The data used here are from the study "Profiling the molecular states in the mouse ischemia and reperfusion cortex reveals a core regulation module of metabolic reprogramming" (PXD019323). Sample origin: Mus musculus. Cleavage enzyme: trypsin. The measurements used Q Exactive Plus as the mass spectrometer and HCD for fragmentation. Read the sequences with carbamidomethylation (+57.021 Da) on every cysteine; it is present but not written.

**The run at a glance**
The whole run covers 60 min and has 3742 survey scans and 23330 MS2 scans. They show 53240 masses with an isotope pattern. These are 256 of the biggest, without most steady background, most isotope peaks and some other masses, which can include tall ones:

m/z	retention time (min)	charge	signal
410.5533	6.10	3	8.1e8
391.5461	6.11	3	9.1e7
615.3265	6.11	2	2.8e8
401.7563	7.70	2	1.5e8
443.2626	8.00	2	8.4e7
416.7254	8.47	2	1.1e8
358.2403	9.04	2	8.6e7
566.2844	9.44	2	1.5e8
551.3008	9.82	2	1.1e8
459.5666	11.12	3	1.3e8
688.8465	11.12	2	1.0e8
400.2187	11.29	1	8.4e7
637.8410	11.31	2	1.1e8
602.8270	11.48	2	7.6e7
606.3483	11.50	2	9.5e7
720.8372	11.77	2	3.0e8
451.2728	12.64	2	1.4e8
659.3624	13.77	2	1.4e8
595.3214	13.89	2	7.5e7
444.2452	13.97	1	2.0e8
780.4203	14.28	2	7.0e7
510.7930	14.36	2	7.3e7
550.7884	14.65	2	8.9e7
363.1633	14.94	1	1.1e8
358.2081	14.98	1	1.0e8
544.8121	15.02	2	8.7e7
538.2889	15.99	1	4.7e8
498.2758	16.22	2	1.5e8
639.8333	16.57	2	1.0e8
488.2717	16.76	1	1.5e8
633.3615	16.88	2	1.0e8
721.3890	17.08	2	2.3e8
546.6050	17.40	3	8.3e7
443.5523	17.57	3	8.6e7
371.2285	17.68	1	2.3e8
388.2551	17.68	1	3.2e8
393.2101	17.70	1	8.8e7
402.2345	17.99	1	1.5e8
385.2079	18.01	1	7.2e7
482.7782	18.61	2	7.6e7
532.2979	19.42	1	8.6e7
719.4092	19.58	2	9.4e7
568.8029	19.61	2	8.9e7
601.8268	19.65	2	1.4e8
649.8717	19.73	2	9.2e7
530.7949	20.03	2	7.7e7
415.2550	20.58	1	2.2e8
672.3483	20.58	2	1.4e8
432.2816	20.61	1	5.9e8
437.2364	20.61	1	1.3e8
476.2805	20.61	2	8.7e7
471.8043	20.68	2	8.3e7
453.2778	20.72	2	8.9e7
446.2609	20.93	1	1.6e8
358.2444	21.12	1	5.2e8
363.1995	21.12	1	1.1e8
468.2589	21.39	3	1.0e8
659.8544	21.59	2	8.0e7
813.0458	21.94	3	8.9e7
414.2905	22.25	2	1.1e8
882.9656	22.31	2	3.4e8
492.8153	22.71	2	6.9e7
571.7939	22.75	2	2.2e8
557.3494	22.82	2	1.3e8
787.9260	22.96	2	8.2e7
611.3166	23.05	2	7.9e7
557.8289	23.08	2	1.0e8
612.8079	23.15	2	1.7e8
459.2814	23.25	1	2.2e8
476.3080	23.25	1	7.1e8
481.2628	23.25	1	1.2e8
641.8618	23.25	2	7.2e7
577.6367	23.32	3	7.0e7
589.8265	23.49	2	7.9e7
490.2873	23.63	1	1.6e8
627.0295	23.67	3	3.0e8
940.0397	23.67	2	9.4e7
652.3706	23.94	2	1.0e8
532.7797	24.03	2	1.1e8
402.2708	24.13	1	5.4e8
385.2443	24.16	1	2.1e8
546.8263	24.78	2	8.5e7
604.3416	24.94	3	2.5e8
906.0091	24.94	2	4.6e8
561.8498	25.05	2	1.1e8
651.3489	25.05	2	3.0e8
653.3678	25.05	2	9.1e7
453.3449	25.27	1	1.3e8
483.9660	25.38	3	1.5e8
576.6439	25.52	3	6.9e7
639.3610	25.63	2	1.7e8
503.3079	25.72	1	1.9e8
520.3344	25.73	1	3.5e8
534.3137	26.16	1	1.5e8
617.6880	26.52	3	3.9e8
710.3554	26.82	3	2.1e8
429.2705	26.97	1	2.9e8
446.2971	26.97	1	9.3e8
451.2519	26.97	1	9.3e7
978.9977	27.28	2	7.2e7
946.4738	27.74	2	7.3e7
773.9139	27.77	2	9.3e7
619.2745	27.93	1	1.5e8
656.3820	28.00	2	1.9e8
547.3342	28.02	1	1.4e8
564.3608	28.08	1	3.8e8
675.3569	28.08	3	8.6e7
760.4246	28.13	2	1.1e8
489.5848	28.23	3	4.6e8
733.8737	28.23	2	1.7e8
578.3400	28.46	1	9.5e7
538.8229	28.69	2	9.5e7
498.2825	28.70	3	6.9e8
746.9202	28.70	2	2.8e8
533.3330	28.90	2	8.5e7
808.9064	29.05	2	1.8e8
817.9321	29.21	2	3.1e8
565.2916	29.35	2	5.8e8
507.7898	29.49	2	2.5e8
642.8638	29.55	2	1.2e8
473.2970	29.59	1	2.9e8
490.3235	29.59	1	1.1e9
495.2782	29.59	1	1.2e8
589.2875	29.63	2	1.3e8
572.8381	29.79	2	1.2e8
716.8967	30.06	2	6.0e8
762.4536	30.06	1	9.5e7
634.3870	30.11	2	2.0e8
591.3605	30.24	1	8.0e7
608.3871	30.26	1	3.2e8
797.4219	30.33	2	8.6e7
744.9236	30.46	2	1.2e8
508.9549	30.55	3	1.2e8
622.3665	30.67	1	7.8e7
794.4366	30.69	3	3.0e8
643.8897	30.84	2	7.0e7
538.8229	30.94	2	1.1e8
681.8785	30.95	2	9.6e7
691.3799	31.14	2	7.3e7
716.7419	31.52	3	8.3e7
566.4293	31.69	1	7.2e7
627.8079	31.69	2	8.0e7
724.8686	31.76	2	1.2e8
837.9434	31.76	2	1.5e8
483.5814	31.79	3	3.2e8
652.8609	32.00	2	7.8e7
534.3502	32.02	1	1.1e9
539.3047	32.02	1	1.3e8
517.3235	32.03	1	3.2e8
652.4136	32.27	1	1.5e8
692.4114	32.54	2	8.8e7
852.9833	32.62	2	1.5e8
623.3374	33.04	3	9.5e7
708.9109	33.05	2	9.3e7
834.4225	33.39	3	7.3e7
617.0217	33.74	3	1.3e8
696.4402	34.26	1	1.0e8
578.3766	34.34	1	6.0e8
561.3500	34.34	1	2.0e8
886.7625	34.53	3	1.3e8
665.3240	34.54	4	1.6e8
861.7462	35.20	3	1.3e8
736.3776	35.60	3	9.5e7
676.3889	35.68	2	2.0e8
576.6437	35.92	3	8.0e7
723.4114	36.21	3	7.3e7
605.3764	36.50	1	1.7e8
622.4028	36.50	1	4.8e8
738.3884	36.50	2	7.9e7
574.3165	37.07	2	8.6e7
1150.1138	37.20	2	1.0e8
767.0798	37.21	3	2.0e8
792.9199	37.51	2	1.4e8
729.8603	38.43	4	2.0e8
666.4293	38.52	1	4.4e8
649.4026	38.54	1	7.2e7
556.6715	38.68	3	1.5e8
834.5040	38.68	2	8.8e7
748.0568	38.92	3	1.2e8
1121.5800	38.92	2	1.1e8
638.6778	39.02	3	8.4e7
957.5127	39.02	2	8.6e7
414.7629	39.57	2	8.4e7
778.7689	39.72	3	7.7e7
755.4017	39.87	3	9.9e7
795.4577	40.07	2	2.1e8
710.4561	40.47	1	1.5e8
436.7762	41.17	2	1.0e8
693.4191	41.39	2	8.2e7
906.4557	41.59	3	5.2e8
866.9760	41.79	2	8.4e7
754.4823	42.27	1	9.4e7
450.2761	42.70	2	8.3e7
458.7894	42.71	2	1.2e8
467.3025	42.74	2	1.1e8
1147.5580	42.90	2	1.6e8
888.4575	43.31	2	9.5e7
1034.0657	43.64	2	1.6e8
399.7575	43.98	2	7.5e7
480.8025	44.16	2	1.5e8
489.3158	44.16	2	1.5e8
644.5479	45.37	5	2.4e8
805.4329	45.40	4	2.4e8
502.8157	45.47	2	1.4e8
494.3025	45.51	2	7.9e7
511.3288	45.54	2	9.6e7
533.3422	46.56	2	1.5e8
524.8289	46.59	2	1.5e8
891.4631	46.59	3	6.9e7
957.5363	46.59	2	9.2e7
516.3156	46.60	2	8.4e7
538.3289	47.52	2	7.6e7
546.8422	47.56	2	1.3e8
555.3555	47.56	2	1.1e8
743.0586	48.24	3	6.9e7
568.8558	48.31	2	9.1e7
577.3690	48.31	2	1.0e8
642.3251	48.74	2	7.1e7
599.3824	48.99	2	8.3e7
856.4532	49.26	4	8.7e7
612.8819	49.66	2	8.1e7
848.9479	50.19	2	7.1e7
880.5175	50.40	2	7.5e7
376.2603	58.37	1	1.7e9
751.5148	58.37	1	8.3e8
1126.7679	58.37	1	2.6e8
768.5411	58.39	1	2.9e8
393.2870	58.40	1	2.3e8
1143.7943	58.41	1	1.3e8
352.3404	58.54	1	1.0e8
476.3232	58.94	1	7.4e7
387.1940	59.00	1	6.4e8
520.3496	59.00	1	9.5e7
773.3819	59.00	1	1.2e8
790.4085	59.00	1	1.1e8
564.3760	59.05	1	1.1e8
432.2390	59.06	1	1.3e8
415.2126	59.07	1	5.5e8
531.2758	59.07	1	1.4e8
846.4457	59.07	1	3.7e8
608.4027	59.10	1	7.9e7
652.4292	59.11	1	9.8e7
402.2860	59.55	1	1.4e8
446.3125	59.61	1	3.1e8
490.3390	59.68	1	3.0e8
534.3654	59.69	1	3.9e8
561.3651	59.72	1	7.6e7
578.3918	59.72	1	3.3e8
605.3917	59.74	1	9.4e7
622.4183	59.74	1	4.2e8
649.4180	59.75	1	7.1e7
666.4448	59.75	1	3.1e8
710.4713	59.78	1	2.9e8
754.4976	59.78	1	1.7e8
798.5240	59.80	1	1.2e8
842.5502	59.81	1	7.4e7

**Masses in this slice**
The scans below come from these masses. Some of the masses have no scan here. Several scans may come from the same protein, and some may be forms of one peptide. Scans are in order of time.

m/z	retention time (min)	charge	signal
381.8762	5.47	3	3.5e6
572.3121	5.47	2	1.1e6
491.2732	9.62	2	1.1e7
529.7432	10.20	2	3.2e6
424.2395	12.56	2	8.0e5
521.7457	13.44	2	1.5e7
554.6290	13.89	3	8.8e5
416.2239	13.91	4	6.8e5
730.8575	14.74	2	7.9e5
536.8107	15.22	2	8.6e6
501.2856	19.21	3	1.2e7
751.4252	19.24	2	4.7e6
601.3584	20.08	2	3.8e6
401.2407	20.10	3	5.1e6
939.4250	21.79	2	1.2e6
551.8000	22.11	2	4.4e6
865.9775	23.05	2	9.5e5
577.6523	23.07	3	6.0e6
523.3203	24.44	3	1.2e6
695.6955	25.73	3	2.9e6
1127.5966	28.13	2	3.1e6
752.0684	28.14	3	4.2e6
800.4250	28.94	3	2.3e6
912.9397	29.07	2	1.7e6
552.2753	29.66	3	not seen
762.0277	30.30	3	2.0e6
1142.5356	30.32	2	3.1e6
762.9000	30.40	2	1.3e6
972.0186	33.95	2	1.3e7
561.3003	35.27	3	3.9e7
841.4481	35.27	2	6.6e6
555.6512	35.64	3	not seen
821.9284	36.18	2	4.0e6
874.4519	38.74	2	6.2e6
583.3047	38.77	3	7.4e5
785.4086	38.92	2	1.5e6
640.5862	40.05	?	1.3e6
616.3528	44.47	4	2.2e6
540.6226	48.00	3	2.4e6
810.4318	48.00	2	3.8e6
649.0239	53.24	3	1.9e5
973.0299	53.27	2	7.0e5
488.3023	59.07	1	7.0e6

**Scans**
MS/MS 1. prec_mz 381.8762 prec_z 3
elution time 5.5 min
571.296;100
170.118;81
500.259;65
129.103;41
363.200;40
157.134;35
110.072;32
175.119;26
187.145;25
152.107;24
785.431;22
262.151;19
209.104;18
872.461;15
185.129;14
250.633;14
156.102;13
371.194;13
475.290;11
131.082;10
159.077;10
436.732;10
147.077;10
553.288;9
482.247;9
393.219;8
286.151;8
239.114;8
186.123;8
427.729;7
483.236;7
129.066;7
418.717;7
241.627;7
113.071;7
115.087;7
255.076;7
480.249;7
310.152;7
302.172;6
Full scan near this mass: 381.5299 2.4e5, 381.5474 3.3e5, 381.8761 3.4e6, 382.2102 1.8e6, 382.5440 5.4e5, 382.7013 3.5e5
Best hit: LASSK(+86.04)AHTSR (high)
Protein: Receptor-type tyrosine-protein phosphatase delta (Ptprd, Q64487) (or a close relative)
Ions assigned:
175.119,y1
262.151,y2
363.200,y3
500.259,y4
250.633,y4 2+
571.296,y5
286.151,y5 2+
785.431,y6
393.219,y6 2+
872.461,y7
436.732,y7 2+
480.249,y8 2+
185.129,b2
482.247,y4-H2O
483.236,y4-NH3
241.627,y4-H2O 2+
553.288,y5-H2O
427.729,y7-H2O 2+
157.134,a2
131.082,internal AS-CO
159.077,internal AS
209.104,internal AH
239.114,internal HT
302.172,internal SK(+86.04)
310.152,internal AHT
110.072,immonium H

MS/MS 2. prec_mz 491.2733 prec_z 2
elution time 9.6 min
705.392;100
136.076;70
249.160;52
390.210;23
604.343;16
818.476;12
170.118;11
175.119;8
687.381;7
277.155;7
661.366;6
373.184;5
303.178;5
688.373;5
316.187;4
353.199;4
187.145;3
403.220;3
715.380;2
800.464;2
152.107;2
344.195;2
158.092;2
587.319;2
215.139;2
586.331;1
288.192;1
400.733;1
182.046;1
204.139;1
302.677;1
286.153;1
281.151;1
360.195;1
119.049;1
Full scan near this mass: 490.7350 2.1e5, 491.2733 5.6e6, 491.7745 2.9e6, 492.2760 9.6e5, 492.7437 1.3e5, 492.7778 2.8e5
Best hit: YITK(+86.04)SGAR (high)
Protein: Glucose-6-phosphate isomerase (Gpi, P06745)
Ions assigned:
175.119,y1
303.178,y3
390.210,y4
604.343,y5
302.677,y5 2+
705.392,y6
353.199,y6 2+
818.476,y7
277.155,b2
158.092,y1-NH3
286.153,y3-NH3
373.184,y4-NH3
586.331,y5-H2O
587.319,y5-NH3
687.381,y6-H2O
344.195,y6-H2O 2+
800.464,y7-H2O
400.733,y7-H2O 2+
360.195,b3-H2O
249.160,a2
187.145,internal IT-CO
215.139,internal IT
288.192,internal TK(+86.04)-CO
316.187,internal TK(+86.04)
403.220,internal TK(+86.04)S
136.076,immonium Y

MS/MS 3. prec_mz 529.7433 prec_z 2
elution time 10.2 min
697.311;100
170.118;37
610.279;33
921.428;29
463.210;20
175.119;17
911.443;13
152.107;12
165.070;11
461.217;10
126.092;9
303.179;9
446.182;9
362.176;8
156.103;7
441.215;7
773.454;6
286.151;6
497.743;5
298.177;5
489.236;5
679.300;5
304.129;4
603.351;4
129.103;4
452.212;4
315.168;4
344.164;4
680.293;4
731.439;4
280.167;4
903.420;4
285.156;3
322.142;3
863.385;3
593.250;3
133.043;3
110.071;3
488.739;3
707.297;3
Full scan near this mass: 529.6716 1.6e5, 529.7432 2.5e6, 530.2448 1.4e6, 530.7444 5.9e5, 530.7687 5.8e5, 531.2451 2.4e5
Best hit: M(+15.99)K(+86.04)SFCQR (high)
Protein: Glucose-6-phosphate isomerase (Gpi, P06745)
Ions assigned:
175.119,y1
303.179,y2
463.210,y3
610.279,y4
697.311,y5
911.443,y6
362.176,b2
286.151,y2-NH3
446.182,y3-NH3
593.250,y4-NH3
679.300,y5-H2O
298.177,b2-CH4SO
344.164,b2-H2O
497.743,parent-CH4SO 2+
133.043,immonium C(cam)

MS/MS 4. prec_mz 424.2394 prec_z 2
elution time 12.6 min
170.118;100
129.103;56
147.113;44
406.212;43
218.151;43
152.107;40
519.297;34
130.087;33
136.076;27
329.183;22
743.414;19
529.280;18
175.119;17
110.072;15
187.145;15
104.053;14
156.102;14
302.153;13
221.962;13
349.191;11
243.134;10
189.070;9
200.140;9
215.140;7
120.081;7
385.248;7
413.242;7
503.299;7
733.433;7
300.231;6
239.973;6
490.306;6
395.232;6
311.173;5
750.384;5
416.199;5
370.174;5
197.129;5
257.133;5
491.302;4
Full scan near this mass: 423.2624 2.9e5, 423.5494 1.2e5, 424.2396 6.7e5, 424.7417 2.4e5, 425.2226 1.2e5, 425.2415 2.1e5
Best hit: NK(+86.04)LGMAK (high)
Protein: Neuronal cell adhesion molecule (Nrcam, Q810U4)
Ions assigned:
147.113,y1
218.151,y2
349.191,y3
406.212,y4
519.297,y5
733.433,y6
329.183,b2
129.103,y1-H2O
130.087,y1-NH3
200.140,y2-H2O
311.173,b2-H2O
302.153,internal LGM
385.248,internal K(+86.04)LG
104.053,immonium M

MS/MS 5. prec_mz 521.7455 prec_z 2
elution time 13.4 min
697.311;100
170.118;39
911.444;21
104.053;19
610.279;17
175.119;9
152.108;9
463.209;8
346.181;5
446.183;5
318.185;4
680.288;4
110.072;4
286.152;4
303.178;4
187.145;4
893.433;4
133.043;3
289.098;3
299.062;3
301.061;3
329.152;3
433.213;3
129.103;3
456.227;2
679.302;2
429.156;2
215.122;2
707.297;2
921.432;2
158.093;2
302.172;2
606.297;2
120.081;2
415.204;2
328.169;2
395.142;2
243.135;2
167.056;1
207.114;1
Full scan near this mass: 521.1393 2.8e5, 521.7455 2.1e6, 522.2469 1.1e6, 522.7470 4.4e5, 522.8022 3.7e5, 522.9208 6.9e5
Against scan 3, the neutral mass is about 16.00 Da lighter. Recurring here: that scan's y1, y2, y3, y4, y5 and y6. Shifted by that mass: scan 3's b2 to 346.181.
Best hit: MK(+86.04)SFCQR (high)
Protein: Glucose-6-phosphate isomerase (Gpi, P06745)
Ions assigned:
175.119,y1
303.178,y2
463.209,y3
610.279,y4
697.311,y5
911.444,y6
456.227,y6 2+
346.181,b2
433.213,b3
158.093,y1-NH3
286.152,y2-NH3
446.183,y3-NH3
679.302,y5-H2O
680.288,y5-NH3
893.433,y6-H2O
328.169,b2-H2O
329.152,b2-NH3
415.204,b3-H2O
318.185,a2
289.098,internal CQ
302.172,internal K(+86.04)S
395.142,internal SFC
104.053,immonium M
120.081,immonium F
133.043,immonium C(cam)

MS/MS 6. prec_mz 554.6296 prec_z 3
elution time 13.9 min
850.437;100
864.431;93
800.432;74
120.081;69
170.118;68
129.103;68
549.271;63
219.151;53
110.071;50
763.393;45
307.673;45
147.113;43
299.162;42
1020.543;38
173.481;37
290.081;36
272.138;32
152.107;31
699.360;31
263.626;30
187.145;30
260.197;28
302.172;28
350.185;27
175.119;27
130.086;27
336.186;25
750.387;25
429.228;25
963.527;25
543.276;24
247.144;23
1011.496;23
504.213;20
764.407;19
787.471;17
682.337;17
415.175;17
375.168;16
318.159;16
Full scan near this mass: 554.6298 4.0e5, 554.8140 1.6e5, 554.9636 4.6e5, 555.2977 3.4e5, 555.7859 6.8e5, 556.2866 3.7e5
Best hit: KYHNVGLSK(+86.04)CEIK (high)
Protein: Heterogeneous nuclear ribonucleoprotein D0 (Hnrnpd, Q60668)
Ions assigned:
147.113,y1
260.197,y2
549.271,y4
763.393,y5
850.437,y6
963.527,y7
1020.543,y8
429.228,b3
543.276,b4
272.138,b4 2+
699.360,b6
350.185,b6 2+
129.103,y1-H2O
130.086,y1-NH3
263.626,b4-NH3 2+
682.337,b6-NH3
290.081,internal CE
302.172,internal SK(+86.04)
375.168,internal K(+86.04)C
415.175,internal YHN
504.213,internal K(+86.04)CE
110.071,immonium H

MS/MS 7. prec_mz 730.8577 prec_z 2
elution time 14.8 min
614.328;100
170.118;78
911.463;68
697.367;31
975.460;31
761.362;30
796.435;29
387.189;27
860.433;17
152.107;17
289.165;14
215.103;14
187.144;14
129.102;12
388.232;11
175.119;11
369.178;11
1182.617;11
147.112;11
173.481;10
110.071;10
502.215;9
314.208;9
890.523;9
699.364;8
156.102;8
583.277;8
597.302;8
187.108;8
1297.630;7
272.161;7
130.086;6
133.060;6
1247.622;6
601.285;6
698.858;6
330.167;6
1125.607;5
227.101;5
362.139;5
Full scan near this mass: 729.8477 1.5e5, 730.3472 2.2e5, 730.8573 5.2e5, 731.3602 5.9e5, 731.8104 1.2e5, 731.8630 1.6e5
Best hit: VDGK(+86.04)DVM(+15.99)PEVNR (high)
Protein: Glucose-6-phosphate isomerase (Gpi, P06745)
Ions assigned:
175.119,y1
289.165,y2
388.232,y3
614.328,y5
761.362,y6
860.433,y7
975.460,y8
215.103,b2
601.285,b5
597.302,y5-NH3
697.367,y6-CH4SO
796.435,y7-CH4SO
911.463,y8-CH4SO
1182.617,y10-CH4SO
583.277,b5-H2O
187.108,a2
698.858,parent-CH4SO 2+
362.139,internal DVM(+15.99)
387.189,internal DGK(+86.04)
502.215,internal DGK(+86.04)D
699.364,parent-CH4SO 2+ 13C

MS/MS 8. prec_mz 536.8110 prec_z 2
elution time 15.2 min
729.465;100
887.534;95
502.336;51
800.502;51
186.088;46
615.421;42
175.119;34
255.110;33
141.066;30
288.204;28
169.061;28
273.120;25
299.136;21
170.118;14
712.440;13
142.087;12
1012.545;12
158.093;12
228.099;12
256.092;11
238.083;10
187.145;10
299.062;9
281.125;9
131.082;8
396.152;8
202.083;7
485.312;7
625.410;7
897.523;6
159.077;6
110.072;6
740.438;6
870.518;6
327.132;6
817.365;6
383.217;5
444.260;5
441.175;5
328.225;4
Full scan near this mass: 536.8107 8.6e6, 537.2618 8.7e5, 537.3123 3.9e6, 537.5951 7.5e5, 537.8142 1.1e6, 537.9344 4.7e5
Best hit: ANSANLK(+86.04)LR (high)
Protein: Glucose-6-phosphate isomerase (Gpi, P06745)
Ions assigned:
175.119,y1
288.204,y2
502.336,y3
615.421,y4
729.465,y5
800.502,y6
887.534,y7
186.088,b2
273.120,b3
485.312,y3-NH3
712.440,y5-NH3
169.061,b2-NH3
255.110,b3-H2O
256.092,b3-NH3
327.132,b4-NH3
441.175,b5-NH3
158.093,a2
131.082,internal SA-CO
141.066,internal SA-H2O
159.077,internal SA
202.083,internal NS
328.225,internal LK(+86.04)

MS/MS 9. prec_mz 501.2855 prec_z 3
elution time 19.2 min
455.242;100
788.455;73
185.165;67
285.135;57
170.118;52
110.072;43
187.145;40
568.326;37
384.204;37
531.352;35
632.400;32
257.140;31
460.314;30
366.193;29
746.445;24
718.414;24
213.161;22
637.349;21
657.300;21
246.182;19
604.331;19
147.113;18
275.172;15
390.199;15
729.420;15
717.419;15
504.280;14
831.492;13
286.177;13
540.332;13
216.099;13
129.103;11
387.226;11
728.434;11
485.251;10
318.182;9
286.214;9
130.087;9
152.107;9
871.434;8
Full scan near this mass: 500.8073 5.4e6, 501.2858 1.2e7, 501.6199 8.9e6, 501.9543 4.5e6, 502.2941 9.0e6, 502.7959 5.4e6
Best hit: HFVALSTNTAK(+86.04)VK (high)
Protein: Glucose-6-phosphate isomerase (Gpi, P06745)
Ions assigned:
147.113,y1
246.182,y2
460.314,y3
531.352,y4
632.400,y5
746.445,y6
285.135,b2
384.204,b3
455.242,b4
568.326,b5
129.103,y1-H2O
130.087,y1-NH3
728.434,y6-H2O
729.420,y6-NH3
366.193,b3-H2O
637.349,b6-H2O
257.140,a2
540.332,a5
216.099,internal TN
286.177,internal AK(+86.04)
318.182,internal FVA
387.226,internal TAK(+86.04)
110.072,immonium H

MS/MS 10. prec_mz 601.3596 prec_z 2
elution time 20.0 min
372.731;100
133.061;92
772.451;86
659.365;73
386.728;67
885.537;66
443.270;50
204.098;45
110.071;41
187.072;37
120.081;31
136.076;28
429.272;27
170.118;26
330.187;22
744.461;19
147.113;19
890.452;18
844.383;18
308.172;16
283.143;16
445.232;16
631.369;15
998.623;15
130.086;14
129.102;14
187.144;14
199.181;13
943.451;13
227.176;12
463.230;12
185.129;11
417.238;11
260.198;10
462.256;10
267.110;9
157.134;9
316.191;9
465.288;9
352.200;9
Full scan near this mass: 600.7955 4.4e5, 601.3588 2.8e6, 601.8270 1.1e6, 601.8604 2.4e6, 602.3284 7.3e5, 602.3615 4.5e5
Best hit: GLHHK(+86.04)ILLAN (high)
Protein: Glucose-6-phosphate isomerase (Gpi, P06745)
Ions assigned:
133.061,y1
204.098,y2
308.172,b3
445.232,b4
659.365,b5
330.187,b5 2+
772.451,b6
386.728,b6 2+
885.537,b7
443.270,b7 2+
998.623,b8
187.072,y2-NH3
417.238,a4
631.369,a5
157.134,internal LA-CO
185.129,internal LA
199.181,internal IL-CO
227.176,internal IL
352.200,internal HK(+86.04)
110.071,immonium H

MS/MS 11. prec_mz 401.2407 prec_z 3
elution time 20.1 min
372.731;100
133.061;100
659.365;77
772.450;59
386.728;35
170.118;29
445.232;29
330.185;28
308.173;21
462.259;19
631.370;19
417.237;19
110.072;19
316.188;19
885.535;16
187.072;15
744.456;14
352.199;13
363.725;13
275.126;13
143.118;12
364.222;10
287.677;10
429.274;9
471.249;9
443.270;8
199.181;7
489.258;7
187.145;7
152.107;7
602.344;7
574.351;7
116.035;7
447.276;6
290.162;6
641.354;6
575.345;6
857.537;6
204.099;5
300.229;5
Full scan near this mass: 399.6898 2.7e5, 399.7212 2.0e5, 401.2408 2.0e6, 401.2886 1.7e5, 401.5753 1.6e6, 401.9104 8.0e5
The same neutral mass as scan 10, in a different charge state and at about the same time. Recurring here: that scan's b5, b5 2+, b6, b6 2+, b7, b7 2+, y1 and y2.
Best hit: GLHHK(+86.04)ILLAN (high)
Protein: Glucose-6-phosphate isomerase (Gpi, P06745)
Ions assigned:
133.061,y1
204.099,y2
308.173,b3
445.232,b4
659.365,b5
330.185,b5 2+
772.450,b6
386.728,b6 2+
885.535,b7
443.270,b7 2+
116.035,y1-NH3
187.072,y2-NH3
290.162,b3-H2O
641.354,b5-H2O
143.118,a2
417.237,a4
631.370,a5
744.456,a6
857.537,a7
275.126,internal HH
352.199,internal HK(+86.04)
489.258,internal HHK(+86.04)
602.344,internal LHHK(+86.04)
110.072,immonium H

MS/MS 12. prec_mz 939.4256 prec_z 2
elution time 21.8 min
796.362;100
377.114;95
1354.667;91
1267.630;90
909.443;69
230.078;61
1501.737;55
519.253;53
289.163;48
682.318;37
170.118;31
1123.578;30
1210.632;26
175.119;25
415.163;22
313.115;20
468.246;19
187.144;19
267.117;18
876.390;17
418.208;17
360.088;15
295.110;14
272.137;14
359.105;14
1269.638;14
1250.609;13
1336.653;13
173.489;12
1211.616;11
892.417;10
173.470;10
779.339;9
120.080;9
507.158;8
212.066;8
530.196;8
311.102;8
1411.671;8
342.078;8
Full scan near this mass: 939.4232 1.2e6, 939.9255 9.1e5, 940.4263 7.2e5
Best hit: DNM(+15.99)FSGSK(+86.04)INYTENR (high)
Protein: Glucose-6-phosphate isomerase (Gpi, P06745)
Ions assigned:
175.119,y1
289.163,y2
418.208,y3
519.253,y4
682.318,y5
796.362,y6
909.443,y7
1123.578,y8
1267.630,y10
1354.667,y11
1501.737,y12
230.078,b2
377.114,b3
272.137,y2-NH3
779.339,y6-NH3
892.417,y7-NH3
1250.609,y10-NH3
1336.653,y11-H2O
212.066,b2-H2O
313.115,b3-CH4SO
359.105,b3-H2O
360.088,b3-NH3
507.158,b4-NH3
267.117,internal M(+15.99)F-CO
295.110,internal M(+15.99)F
120.080,immonium F

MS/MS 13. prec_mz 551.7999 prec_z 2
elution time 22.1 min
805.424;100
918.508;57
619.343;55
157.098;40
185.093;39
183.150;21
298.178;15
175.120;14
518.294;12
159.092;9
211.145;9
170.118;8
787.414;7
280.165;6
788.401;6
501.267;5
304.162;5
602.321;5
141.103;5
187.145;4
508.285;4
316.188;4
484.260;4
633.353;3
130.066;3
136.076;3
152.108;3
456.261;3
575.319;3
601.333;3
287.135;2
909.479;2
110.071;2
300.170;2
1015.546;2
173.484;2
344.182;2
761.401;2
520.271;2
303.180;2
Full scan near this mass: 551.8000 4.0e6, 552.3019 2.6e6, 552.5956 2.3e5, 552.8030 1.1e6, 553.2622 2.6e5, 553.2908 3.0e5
Best hit: SPLWTK(+86.04)ER (high)
Protein: Neuronal cell adhesion molecule (Nrcam, Q810U4)
Ions assigned:
175.120,y1
304.162,y2
518.294,y3
619.343,y4
805.424,y5
918.508,y6
508.285,y7 2+
185.093,b2
298.178,b3
484.260,b4
287.135,y2-NH3
501.267,y3-NH3
601.333,y4-H2O
602.321,y4-NH3
787.414,y5-H2O
788.401,y5-NH3
280.165,b3-H2O
157.098,a2
456.261,a4
183.150,internal PL-CO
211.145,internal PL
300.170,internal LW
316.188,internal TK(+86.04)
344.182,internal K(+86.04)E
159.092,immonium W

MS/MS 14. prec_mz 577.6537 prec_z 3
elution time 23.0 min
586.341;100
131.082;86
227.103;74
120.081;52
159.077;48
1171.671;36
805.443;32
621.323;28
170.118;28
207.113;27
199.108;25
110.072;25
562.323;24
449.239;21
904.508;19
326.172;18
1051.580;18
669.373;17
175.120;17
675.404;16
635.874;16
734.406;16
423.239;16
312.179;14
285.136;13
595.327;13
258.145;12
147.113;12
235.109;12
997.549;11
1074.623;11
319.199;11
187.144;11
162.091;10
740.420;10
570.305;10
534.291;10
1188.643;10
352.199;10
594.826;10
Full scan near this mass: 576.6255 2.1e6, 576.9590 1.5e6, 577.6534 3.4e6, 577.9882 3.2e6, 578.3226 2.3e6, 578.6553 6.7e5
Best hit: SAVAK(+86.04)HFVALSTNTAK (high)
Protein: Glucose-6-phosphate isomerase (Gpi, P06745)
Ions assigned:
147.113,y1
319.199,y3
534.291,y5
621.323,y6
734.406,y7
805.443,y8
904.508,y9
1051.580,y10
1188.643,y11
594.826,y11 2+
159.077,b2
258.145,b3
997.549,b9
131.082,a2
285.136,internal HF
352.199,internal K(+86.04)H
423.239,internal AK(+86.04)H
570.305,internal AK(+86.04)HF
110.072,immonium H
120.081,immonium F
595.327,y11 2+ 13C

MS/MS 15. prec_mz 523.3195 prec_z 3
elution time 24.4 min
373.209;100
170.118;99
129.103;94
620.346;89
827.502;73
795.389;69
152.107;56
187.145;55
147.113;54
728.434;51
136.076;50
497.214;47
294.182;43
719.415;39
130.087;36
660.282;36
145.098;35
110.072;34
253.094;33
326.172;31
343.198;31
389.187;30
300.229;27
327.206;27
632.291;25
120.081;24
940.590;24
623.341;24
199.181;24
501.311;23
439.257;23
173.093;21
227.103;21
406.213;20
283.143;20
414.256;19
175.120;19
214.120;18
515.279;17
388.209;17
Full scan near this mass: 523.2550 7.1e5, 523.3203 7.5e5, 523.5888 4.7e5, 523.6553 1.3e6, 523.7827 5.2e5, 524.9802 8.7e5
Best hit: ATQK(+86.04)LIVNLKPEK (high)
Protein: Receptor-type tyrosine-protein phosphatase delta (Ptprd, Q64487)
Ions assigned:
147.113,y1
373.209,y3
501.311,y4
728.434,y6
827.502,y7
414.256,y7 2+
940.590,y8
173.093,b2
515.279,b4
129.103,y1-H2O
130.087,y1-NH3
283.143,b3-H2O
145.098,a2
327.206,internal IVN

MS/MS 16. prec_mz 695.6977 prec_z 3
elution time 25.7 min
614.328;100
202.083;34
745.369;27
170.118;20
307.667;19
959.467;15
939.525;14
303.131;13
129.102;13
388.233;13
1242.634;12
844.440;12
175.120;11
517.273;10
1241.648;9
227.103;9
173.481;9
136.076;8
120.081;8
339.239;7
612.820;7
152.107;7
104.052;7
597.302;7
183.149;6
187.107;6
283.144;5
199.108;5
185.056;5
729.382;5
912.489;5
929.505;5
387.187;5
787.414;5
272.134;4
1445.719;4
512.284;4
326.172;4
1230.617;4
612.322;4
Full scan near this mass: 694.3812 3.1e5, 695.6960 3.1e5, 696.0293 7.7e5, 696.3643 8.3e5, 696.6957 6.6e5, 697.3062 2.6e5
Relative to scan 7, the neutral mass is about 624.37 Da heavier. The peaks in common include that scan's y1, y3 and y5.
Best hit: SNTPIKVDGK(+86.04)DVMPEVNR (high)
Protein: Glucose-6-phosphate isomerase (Gpi, P06745)
Ions assigned:
175.120,y1
388.233,y3
517.273,y4
614.328,y5
307.667,y5 2+
745.369,y6
844.440,y7
959.467,y8
1230.617,y10
202.083,b2
303.131,b3
912.489,b9
1241.648,b11
272.134,y2-NH3
597.302,y5-NH3
185.056,b2-NH3
612.322,b11-H2O 2+
612.820,b11-NH3 2+
199.108,internal TP
227.103,internal PE
326.172,internal PEV
339.239,internal PIK
387.187,internal DGK(+86.04)
104.052,immonium M

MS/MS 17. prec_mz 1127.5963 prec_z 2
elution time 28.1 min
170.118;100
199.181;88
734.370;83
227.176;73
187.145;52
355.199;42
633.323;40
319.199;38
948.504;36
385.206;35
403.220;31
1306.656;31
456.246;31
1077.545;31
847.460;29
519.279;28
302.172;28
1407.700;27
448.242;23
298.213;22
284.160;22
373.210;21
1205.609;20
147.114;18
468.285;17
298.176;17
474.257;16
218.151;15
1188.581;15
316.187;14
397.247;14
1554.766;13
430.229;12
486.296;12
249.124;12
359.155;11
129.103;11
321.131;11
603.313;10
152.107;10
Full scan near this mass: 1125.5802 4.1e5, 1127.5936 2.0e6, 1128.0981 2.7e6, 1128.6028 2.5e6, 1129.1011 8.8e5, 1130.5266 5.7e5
Best hit: IIASK(+86.04)TFTTQETITNAETAK (high)
Protein: Glucose-6-phosphate isomerase (Gpi, P06745)
Ions assigned:
147.114,y1
218.151,y2
319.199,y3
448.242,y4
519.279,y5
633.323,y6
734.370,y7
847.460,y8
948.504,y9
1077.545,y10
1205.609,y11
1306.656,y12
1407.700,y13
1554.766,y14
227.176,b2
298.213,b3
129.103,y1-H2O
302.172,y3-NH3
430.229,y4-H2O
1188.581,y11-NH3
199.181,a2
249.124,internal TF
298.176,internal K(+86.04)T-H2O
316.187,internal K(+86.04)T
355.199,internal ASK(+86.04)-H2O
359.155,internal TQE
373.210,internal ASK(+86.04)
403.220,internal SK(+86.04)T
474.257,internal ASK(+86.04)T
486.296,internal IASK(+86.04)

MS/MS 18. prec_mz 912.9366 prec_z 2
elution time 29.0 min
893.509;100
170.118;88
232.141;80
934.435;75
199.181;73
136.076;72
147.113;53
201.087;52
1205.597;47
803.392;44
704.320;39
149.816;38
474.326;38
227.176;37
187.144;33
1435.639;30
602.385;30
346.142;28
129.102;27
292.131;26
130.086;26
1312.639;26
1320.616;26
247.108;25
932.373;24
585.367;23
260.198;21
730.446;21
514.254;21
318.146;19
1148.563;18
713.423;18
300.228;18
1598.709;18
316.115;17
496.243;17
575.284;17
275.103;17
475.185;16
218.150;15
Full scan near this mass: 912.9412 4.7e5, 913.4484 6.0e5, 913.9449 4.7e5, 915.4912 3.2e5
Best hit: ILYDDGK(+86.04)MVEEVDGR (high)
Protein: Receptor-type tyrosine-protein phosphatase delta (Ptprd, Q64487)
Ions assigned:
232.141,y2
575.284,y5
704.320,y6
803.392,y7
934.435,y8
1148.563,y9
1205.597,y10
1320.616,y11
1435.639,y12
1598.709,y13
227.176,b2
199.181,a2
136.076,immonium Y

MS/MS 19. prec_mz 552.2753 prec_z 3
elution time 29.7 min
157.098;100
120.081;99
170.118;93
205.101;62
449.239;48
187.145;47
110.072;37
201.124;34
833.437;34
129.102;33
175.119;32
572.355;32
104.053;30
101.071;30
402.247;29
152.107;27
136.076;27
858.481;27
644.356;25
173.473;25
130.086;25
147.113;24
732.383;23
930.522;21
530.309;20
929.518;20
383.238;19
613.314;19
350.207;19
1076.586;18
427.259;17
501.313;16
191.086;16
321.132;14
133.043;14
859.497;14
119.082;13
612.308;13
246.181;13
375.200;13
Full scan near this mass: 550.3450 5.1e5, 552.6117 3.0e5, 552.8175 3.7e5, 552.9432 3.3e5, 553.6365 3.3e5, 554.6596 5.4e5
Best hit: TMQSMFAK(+86.04)NFHVK (high)
Protein: a variant or close relative of Receptor-type tyrosine-protein phosphatase delta (Ptprd, Q64487)
Ions assigned:
147.113,y1
246.181,y2
383.238,y3
530.309,y4
644.356,y5
858.481,y6
929.518,y7
1076.586,y8
129.102,y1-H2O
130.086,y1-NH3
205.101,a2
101.071,immonium Q
104.053,immonium M
110.072,immonium H
120.081,immonium F
930.522,y7 13C

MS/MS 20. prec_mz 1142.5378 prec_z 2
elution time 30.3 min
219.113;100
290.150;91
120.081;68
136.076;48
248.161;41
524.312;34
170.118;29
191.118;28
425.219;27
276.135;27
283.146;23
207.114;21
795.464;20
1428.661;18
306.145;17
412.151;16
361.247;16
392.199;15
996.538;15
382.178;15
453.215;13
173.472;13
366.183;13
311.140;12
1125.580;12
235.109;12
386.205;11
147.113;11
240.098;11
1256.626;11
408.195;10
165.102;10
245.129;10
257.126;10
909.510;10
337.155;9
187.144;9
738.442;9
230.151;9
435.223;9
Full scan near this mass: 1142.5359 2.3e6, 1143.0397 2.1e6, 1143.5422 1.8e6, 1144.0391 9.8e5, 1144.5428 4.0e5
Best hit: FAAYFQQGDMESNGK(+86.04)YITK (high)
Protein: Glucose-6-phosphate isomerase (Gpi, P06745)
Ions assigned:
147.113,y1
248.161,y2
361.247,y3
524.312,y4
738.442,y5
795.464,y6
909.510,y7
996.538,y8
1125.580,y9
1256.626,y10
1428.661,y12
219.113,b2
290.150,b3
453.215,b4
230.151,y2-H2O
191.118,a2
425.219,a4
207.114,internal AY-CO
235.109,internal AY
257.126,internal QQ
276.135,internal FQ
283.146,internal YF-CO
306.145,internal AAY
311.140,internal YF
382.178,internal AYF
386.205,internal NGK(+86.04)
435.223,internal GK(+86.04)Y
120.081,immonium F
136.076,immonium Y

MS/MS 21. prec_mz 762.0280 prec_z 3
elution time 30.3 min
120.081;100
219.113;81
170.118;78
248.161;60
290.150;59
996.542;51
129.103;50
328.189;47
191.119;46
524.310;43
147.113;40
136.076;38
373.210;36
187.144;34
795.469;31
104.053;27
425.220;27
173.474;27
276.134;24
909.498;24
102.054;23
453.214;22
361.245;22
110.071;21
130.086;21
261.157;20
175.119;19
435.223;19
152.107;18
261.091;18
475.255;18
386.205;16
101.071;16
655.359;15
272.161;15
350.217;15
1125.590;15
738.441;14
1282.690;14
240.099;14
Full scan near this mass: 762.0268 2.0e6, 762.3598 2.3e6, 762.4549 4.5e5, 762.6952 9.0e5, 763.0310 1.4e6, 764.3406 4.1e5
The same neutral mass as scan 20, at another charge and at about the same time. Recurring here: scan 20's y2, y3, y4, y5, y6, y7, y8 and y9.
Best hit: FAAYFQQGDMESNGK(+86.04)YITK (high)
Protein: Glucose-6-phosphate isomerase (Gpi, P06745)
Ions assigned:
147.113,y1
248.161,y2
361.245,y3
524.310,y4
738.441,y5
795.469,y6
909.498,y7
996.542,y8
1125.590,y9
219.113,b2
290.150,b3
453.214,b4
129.103,y1-H2O
130.086,y1-NH3
191.119,a2
425.220,a4
261.091,internal ME
272.161,internal GK(+86.04)
276.134,internal FQ
386.205,internal NGK(+86.04)
435.223,internal GK(+86.04)Y
101.071,immonium Q
102.054,immonium E
104.053,immonium M
120.081,immonium F
136.076,immonium Y

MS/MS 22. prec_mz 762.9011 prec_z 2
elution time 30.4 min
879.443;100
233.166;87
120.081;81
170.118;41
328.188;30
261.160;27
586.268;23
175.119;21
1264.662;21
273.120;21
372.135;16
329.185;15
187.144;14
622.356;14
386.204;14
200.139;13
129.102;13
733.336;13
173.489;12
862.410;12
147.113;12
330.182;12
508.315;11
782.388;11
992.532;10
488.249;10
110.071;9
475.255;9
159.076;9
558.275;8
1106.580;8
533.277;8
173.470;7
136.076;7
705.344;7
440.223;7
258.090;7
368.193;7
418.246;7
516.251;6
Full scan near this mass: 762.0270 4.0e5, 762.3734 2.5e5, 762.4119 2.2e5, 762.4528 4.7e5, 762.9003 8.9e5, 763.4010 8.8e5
Best hit: FISANLPCNK(+86.04)FK (high)
Protein: Receptor-type tyrosine-protein phosphatase delta (Ptprd, Q64487)
Ions assigned:
147.113,y1
508.315,y3
622.356,y4
782.388,y5
879.443,y6
440.223,y6 2+
992.532,y7
1106.580,y8
261.160,b2
533.277,b5
129.102,y1-H2O
862.410,y6-NH3
488.249,y7-NH3 2+
330.182,b3-H2O
516.251,b5-NH3
233.166,a2
159.076,internal SA
258.090,internal PC
273.120,internal SAN
329.185,internal NK(+86.04)
372.135,internal PCN
386.204,internal ISAN
586.268,internal PCNK(+86.04)
733.336,internal PCNK(+86.04)F
120.081,immonium F

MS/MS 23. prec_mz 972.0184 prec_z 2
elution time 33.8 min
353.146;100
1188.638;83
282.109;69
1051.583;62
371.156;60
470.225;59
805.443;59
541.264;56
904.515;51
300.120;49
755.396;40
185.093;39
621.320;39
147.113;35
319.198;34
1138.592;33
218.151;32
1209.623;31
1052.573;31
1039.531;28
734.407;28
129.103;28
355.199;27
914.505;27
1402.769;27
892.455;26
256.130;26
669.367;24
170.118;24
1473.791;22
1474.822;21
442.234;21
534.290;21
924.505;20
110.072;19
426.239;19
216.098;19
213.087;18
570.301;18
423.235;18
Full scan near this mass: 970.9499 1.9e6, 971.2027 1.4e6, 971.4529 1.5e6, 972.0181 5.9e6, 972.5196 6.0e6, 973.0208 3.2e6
Against scan 14, this peptide measures about 212.08 Da heavier. The peaks in common include that scan's y3, y5, y6, y7, y8, y9, y10 and y11. Shifted by that mass: that scan's b2 to 371.156 (b4 here), b3 to 470.225 (b5 here), b9 to 1209.623 (b11 here).
Best hit: DPSAVAK(+86.04)HFVALSTNTAK (high)
Protein: Glucose-6-phosphate isomerase (Gpi, P06745)
Ions assigned:
147.113,y1
218.151,y2
319.198,y3
534.290,y5
621.320,y6
734.407,y7
805.443,y8
904.515,y9
1051.583,y10
1188.638,y11
1402.769,y12
914.505,y17 2+
213.087,b2
300.120,b3
371.156,b4
470.225,b5
541.264,b6
755.396,b7
892.455,b8
1039.531,b9
1138.592,b10
1209.623,b11
129.103,y1-H2O
282.109,b3-H2O
353.146,b4-H2O
185.093,a2
442.234,a5
216.098,internal TN
256.130,internal PSA
355.199,internal PSAV
423.235,internal AK(+86.04)H
426.239,internal PSAVA
570.301,internal AK(+86.04)HF
110.072,immonium H

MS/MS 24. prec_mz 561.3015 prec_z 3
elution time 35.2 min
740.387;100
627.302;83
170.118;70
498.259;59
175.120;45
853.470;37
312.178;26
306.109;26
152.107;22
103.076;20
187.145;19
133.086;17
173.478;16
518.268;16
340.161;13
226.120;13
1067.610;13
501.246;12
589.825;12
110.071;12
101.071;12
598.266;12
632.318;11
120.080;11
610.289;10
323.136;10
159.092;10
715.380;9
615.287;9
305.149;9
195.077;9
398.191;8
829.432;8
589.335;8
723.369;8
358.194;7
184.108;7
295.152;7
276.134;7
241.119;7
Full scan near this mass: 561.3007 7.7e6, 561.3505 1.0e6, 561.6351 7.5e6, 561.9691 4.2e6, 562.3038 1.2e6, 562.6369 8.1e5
Best hit: NPQFQK(+86.04)LLEWHR (high)
Protein: Glucose-6-phosphate isomerase (Gpi, P06745)
Ions assigned:
175.120,y1
312.178,y2
498.259,y3
627.302,y4
740.387,y5
853.470,y6
1067.610,y7
340.161,b3
615.287,b5
829.432,b6
295.152,y2-NH3
241.119,y3-NH3 2+
305.149,y4-H2O 2+
589.335,y8-H2O 2+
589.825,y8-NH3 2+
195.077,b2-NH3
323.136,b3-NH3
598.266,b5-NH3
184.108,a2
226.120,internal PQ
276.134,internal QF
501.246,internal PQFQ
715.380,internal PQFQK(+86.04)
101.071,immonium Q
110.071,immonium H
120.080,immonium F
159.092,immonium W

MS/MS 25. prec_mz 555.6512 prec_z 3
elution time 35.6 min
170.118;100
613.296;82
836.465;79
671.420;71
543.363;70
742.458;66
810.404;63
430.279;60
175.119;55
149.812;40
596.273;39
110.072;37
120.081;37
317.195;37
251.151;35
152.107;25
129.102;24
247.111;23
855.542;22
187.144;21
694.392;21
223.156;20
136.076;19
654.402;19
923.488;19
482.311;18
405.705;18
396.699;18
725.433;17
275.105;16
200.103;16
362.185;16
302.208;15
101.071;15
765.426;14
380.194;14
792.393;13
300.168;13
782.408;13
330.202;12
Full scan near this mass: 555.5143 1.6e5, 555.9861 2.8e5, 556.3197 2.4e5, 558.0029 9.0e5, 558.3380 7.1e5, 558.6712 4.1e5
Best hit: HLESEK(+86.04)LAQILAAR (high)
Protein: Deubiquitinase OTUD6B (Otud6b, Q8K2H2)
Ions assigned:
175.119,y1
317.195,y3
430.279,y4
543.363,y5
671.420,y6
742.458,y7
855.542,y8
251.151,b2
380.194,b3
596.273,b5
810.404,b6
405.705,b6 2+
923.488,b7
300.168,y3-NH3
654.402,y6-NH3
725.433,y7-NH3
362.185,b3-H2O
792.393,b6-H2O
396.699,b6-H2O 2+
223.156,a2
782.408,a6
200.103,internal AQ
101.071,immonium Q
110.072,immonium H

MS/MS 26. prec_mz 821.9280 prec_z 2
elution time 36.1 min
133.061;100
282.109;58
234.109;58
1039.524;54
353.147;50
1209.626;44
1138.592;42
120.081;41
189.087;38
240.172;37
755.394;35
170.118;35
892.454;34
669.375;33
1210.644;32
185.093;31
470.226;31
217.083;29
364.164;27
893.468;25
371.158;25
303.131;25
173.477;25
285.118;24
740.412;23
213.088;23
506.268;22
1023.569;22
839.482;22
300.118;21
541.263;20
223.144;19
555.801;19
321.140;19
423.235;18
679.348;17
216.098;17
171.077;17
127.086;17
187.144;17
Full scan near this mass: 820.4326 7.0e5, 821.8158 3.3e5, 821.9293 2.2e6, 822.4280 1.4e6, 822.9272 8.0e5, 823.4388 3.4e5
Compared with scan 23, this peptide measures about 300.18 Da lighter. The peaks in common include that scan's b4, b5, b6, b7, b8, b9, b10 and b11. Shifted by that mass: scan 23's y5 to 234.109 (y2 here), y6 to 321.140 (y3 here).
Best hit: DPSAVAK(+86.04)HFVALSTN (high)
Protein: Glucose-6-phosphate isomerase (Gpi, P06745)
Ions assigned:
133.061,y1
234.109,y2
321.140,y3
213.088,b2
300.118,b3
371.158,b4
470.226,b5
541.263,b6
755.394,b7
892.454,b8
1039.524,b9
1138.592,b10
1209.626,b11
216.098,y2-H2O
217.083,y2-NH3
303.131,y3-H2O
282.109,b3-H2O
353.147,b4-H2O
185.093,a2
171.077,internal ST-H2O
189.087,internal ST
423.235,internal AK(+86.04)H
120.081,immonium F

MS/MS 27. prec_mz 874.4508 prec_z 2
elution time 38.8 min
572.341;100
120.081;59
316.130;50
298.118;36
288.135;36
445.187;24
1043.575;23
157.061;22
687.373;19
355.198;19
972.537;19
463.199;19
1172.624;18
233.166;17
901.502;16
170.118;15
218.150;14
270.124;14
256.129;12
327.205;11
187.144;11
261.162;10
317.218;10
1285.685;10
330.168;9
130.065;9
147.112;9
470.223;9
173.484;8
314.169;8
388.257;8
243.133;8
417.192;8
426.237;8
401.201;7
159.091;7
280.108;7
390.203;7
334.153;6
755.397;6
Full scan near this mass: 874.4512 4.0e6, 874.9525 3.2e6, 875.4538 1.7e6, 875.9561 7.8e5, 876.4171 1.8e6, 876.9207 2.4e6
Best hit: EWFLEAAK(+86.04)DPSAVAK (high)
Protein: Glucose-6-phosphate isomerase (Gpi, P06745)
Ions assigned:
147.112,y1
218.150,y2
317.218,y3
388.257,y4
572.341,y6
687.373,y7
901.502,y8
972.537,y9
1043.575,y10
1172.624,y11
316.130,b2
463.199,b3
298.118,b2-H2O
445.187,b3-H2O
288.135,a2
233.166,internal FL-CO
243.133,internal LE
256.129,internal PSA
261.162,internal FL
314.169,internal LEA
330.168,internal K(+86.04)D
334.153,internal WF
355.198,internal PSAV
390.203,internal FLE
401.201,internal AK(+86.04)D
426.237,internal PSAVA
120.081,immonium F
159.091,immonium W

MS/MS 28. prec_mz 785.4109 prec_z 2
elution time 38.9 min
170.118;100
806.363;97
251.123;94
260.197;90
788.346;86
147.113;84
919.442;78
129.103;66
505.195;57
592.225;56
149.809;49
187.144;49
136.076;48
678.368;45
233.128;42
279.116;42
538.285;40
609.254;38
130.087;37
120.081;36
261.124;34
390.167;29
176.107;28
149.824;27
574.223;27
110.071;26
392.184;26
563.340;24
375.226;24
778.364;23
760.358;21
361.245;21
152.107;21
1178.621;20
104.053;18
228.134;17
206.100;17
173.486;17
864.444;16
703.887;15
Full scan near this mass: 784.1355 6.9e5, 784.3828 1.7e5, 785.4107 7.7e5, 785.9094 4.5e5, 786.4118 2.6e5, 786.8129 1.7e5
Best hit: MFIGGLSWDTTK(+86.04)K (high)
Protein: Heterogeneous nuclear ribonucleoprotein D0 (Hnrnpd, Q60668)
Ions assigned:
147.113,y1
361.245,y2
563.340,y4
678.368,y5
864.444,y6
279.116,b2
129.103,y1-H2O
130.087,y1-NH3
251.123,a2
228.134,internal IGG
104.053,immonium M
120.081,immonium F

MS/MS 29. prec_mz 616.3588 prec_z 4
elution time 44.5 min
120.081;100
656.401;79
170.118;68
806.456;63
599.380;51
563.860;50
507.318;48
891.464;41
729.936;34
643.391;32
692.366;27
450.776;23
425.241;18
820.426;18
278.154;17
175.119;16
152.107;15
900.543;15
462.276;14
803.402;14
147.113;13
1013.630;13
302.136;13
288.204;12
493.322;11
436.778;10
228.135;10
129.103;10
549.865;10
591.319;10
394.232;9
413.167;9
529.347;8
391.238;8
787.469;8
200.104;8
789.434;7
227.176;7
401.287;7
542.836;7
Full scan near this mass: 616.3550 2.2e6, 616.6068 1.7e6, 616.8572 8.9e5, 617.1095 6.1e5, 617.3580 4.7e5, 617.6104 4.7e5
Best hit: KGLHHK(+86.04)ILLANFLAQTEALMK (low) / K(+86.04)GLHHKILLANFLAQTEALMK (very low)
These differ only in where the modification sits.
Protein: Glucose-6-phosphate isomerase (Gpi, P06745)
Ions assigned (top candidate):
147.113,y1
278.154,y2
391.238,y3
462.276,y4
591.319,y5
692.366,y6
820.426,y7
891.464,y8
394.232,b6 2+
900.543,b7
450.776,b7 2+
1013.630,b8
507.318,b8 2+
563.860,b9 2+
599.380,b10 2+
656.401,b11 2+
729.936,b12 2+
129.103,y1-H2O
803.402,y7-NH3
200.104,internal AQ
227.176,internal IL
302.136,internal TEA
120.081,immonium F

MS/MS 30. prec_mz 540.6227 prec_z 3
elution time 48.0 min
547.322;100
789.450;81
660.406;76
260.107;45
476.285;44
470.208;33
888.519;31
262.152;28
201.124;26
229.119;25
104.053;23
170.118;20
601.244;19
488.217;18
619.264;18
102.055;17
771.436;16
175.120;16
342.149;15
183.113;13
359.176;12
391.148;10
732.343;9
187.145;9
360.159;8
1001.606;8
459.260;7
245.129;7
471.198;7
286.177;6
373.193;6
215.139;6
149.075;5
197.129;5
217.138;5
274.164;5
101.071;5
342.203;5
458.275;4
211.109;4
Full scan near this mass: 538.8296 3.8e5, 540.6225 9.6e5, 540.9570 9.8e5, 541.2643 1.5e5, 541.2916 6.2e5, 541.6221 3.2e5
Best hit: EVMQMLVELAK(+86.04)SR (high)
Protein: Glucose-6-phosphate isomerase (Gpi, P06745)
Ions assigned:
175.120,y1
262.152,y2
476.285,y3
547.322,y4
274.164,y4 2+
660.406,y5
789.450,y6
888.519,y7
1001.606,y8
229.119,b2
360.159,b3
488.217,b4
619.264,b5
732.343,b6
458.275,y3-H2O
459.260,y3-NH3
771.436,y6-H2O
211.109,b2-H2O
342.149,b3-H2O
470.208,b4-H2O
601.244,b5-H2O
102.055,a1
201.124,a2
260.107,internal MQ
286.177,internal AK(+86.04)
342.203,internal LVE
359.176,internal VMQ
373.193,internal QML
391.148,internal MQM
101.071,immonium Q
104.053,immonium M

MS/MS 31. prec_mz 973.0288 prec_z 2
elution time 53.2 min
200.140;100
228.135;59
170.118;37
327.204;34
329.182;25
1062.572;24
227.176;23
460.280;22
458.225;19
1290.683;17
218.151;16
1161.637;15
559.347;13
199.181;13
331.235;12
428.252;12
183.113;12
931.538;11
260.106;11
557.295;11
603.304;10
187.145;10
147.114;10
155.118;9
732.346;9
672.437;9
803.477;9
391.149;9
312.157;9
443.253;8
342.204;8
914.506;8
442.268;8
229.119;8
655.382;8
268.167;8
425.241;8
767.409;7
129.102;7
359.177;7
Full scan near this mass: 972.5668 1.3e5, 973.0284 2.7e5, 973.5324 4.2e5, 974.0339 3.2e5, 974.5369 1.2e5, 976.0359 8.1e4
Best hit: NLVNK(+86.04)EVMQMLVELAK (high)
Protein: Glucose-6-phosphate isomerase (Gpi, P06745)
Ions assigned:
147.114,y1
218.151,y2
331.235,y3
460.280,y4
559.347,y5
672.437,y6
803.477,y7
931.538,y8
1062.572,y9
1161.637,y10
1290.683,y11
228.135,b2
327.204,b3
655.382,b5
129.102,y1-H2O
442.268,y4-H2O
443.253,y4-NH3
914.506,y8-NH3
200.140,a2
229.119,internal EV
260.106,internal MQ
329.182,internal NK(+86.04)
342.204,internal LVE
359.177,internal VMQ
391.149,internal MQM
428.252,internal VNK(+86.04)
458.225,internal NK(+86.04)E
557.295,internal VNK(+86.04)E

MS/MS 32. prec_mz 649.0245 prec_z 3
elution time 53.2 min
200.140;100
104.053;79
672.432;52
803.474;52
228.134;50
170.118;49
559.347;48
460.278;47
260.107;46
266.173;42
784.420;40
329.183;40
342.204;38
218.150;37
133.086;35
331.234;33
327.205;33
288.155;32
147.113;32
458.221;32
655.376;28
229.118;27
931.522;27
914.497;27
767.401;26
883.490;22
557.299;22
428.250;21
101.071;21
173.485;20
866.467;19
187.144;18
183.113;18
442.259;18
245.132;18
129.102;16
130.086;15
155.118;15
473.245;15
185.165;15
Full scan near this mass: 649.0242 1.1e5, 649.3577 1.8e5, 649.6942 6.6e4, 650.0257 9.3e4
The same neutral mass as scan 31, at another charge and at about the same time. Recurring here: that scan's y1, y2, y3, y4, y5, y6, y7 and y8.
Best hit: NLVNK(+86.04)EVMQMLVELAK (high)
Protein: Glucose-6-phosphate isomerase (Gpi, P06745)
Ions assigned:
147.113,y1
218.150,y2
331.234,y3
460.278,y4
559.347,y5
672.432,y6
803.474,y7
931.522,y8
228.134,b2
327.205,b3
655.376,b5
784.420,b6
883.490,b7
129.102,y1-H2O
130.086,y1-NH3
914.497,y8-NH3
767.401,b6-NH3
866.467,b7-NH3
200.140,a2
229.118,internal EV
245.132,internal ML
260.107,internal MQ
329.183,internal NK(+86.04)
342.204,internal LVE
428.250,internal VNK(+86.04)
473.245,internal MLVE
101.071,immonium Q
104.053,immonium M

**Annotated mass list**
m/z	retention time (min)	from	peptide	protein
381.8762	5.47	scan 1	LASSK(+86.04)AHTSR	Ptprd (or a close relative)
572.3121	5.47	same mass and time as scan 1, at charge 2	LASSK(+86.04)AHTSR	Ptprd (or a close relative)
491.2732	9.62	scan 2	YITK(+86.04)SGAR	Gpi
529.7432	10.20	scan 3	M(+15.99)K(+86.04)SFCQR	Gpi
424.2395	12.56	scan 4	NK(+86.04)LGMAK	Nrcam
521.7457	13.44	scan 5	MK(+86.04)SFCQR	Gpi
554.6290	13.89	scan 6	KYHNVGLSK(+86.04)CEIK	Hnrnpd
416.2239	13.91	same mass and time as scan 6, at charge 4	KYHNVGLSK(+86.04)CEIK	Hnrnpd
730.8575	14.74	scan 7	VDGK(+86.04)DVM(+15.99)PEVNR	Gpi
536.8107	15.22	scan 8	ANSANLK(+86.04)LR	Gpi
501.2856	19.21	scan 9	HFVALSTNTAK(+86.04)VK	Gpi
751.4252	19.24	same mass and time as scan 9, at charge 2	HFVALSTNTAK(+86.04)VK	Gpi
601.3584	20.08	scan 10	GLHHK(+86.04)ILLAN	Gpi
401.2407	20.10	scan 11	GLHHK(+86.04)ILLAN	Gpi
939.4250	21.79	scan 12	DNM(+15.99)FSGSK(+86.04)INYTENR	Gpi
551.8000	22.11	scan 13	SPLWTK(+86.04)ER	Nrcam
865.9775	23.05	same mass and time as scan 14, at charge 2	SAVAK(+86.04)HFVALSTNTAK	Gpi
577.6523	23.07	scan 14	SAVAK(+86.04)HFVALSTNTAK	Gpi
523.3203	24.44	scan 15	ATQK(+86.04)LIVNLKPEK	Ptprd
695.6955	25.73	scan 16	SNTPIKVDGK(+86.04)DVMPEVNR	Gpi
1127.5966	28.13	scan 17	IIASK(+86.04)TFTTQETITNAETAK	Gpi
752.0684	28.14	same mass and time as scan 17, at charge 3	IIASK(+86.04)TFTTQETITNAETAK	Gpi
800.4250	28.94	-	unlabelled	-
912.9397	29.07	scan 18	ILYDDGK(+86.04)MVEEVDGR	Ptprd
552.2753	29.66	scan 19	TMQSMFAK(+86.04)NFHVK	a variant or close relative of Ptprd
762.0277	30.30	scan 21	FAAYFQQGDMESNGK(+86.04)YITK	Gpi
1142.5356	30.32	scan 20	FAAYFQQGDMESNGK(+86.04)YITK	Gpi
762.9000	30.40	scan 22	FISANLPCNK(+86.04)FK	Ptprd
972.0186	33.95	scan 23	DPSAVAK(+86.04)HFVALSTNTAK	Gpi
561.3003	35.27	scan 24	NPQFQK(+86.04)LLEWHR	Gpi
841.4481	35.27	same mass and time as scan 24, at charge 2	NPQFQK(+86.04)LLEWHR	Gpi
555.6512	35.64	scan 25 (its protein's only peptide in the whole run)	HLESEK(+86.04)LAQILAAR	Otud6b (rests on one peptide)
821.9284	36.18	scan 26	DPSAVAK(+86.04)HFVALSTN	Gpi
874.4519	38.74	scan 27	EWFLEAAK(+86.04)DPSAVAK	Gpi
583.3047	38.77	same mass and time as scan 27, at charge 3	EWFLEAAK(+86.04)DPSAVAK	Gpi
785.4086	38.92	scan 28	MFIGGLSWDTTK(+86.04)K	Hnrnpd
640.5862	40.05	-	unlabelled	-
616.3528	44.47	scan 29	KGLHHK(+86.04)ILLANFLAQTEALMK (site uncertain)	Gpi
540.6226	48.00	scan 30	EVMQMLVELAK(+86.04)SR	Gpi
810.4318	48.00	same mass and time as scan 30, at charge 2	EVMQMLVELAK(+86.04)SR	Gpi
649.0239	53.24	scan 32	NLVNK(+86.04)EVMQMLVELAK	Gpi
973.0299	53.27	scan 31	NLVNK(+86.04)EVMQMLVELAK	Gpi
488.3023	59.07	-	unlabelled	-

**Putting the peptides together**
- Scans 1, 15, 18, 19 and 22: 5 peptides of Receptor-type tyrosine-protein phosphatase delta (Ptprd, Q64487) or of its close relatives.
- Scans 2, 3, 5, 7, 8, 9, 10, 11, 12, 14, 16, 17, 20, 21, 23, 24, 26, 27, 29, 30, 31 and 32: 18 peptides of Glucose-6-phosphate isomerase (Gpi, P06745). These scans cover residues 7-27, 58-75, 82-96, 107-124, 129-135, 207-254, 348-370 and 418-438 of its 558 residues.
- Scans 4 and 13: 2 peptides of Neuronal cell adhesion molecule (Nrcam, Q810U4). These scans cover residues 138-145 and 523-529 of its 1256 residues.
- Scans 6 and 28: 2 peptides of Heterogeneous nuclear ribonucleoprotein D0 (Hnrnpd, Q60668). These scans cover residues 99-111 and 243-255 of its 355 residues.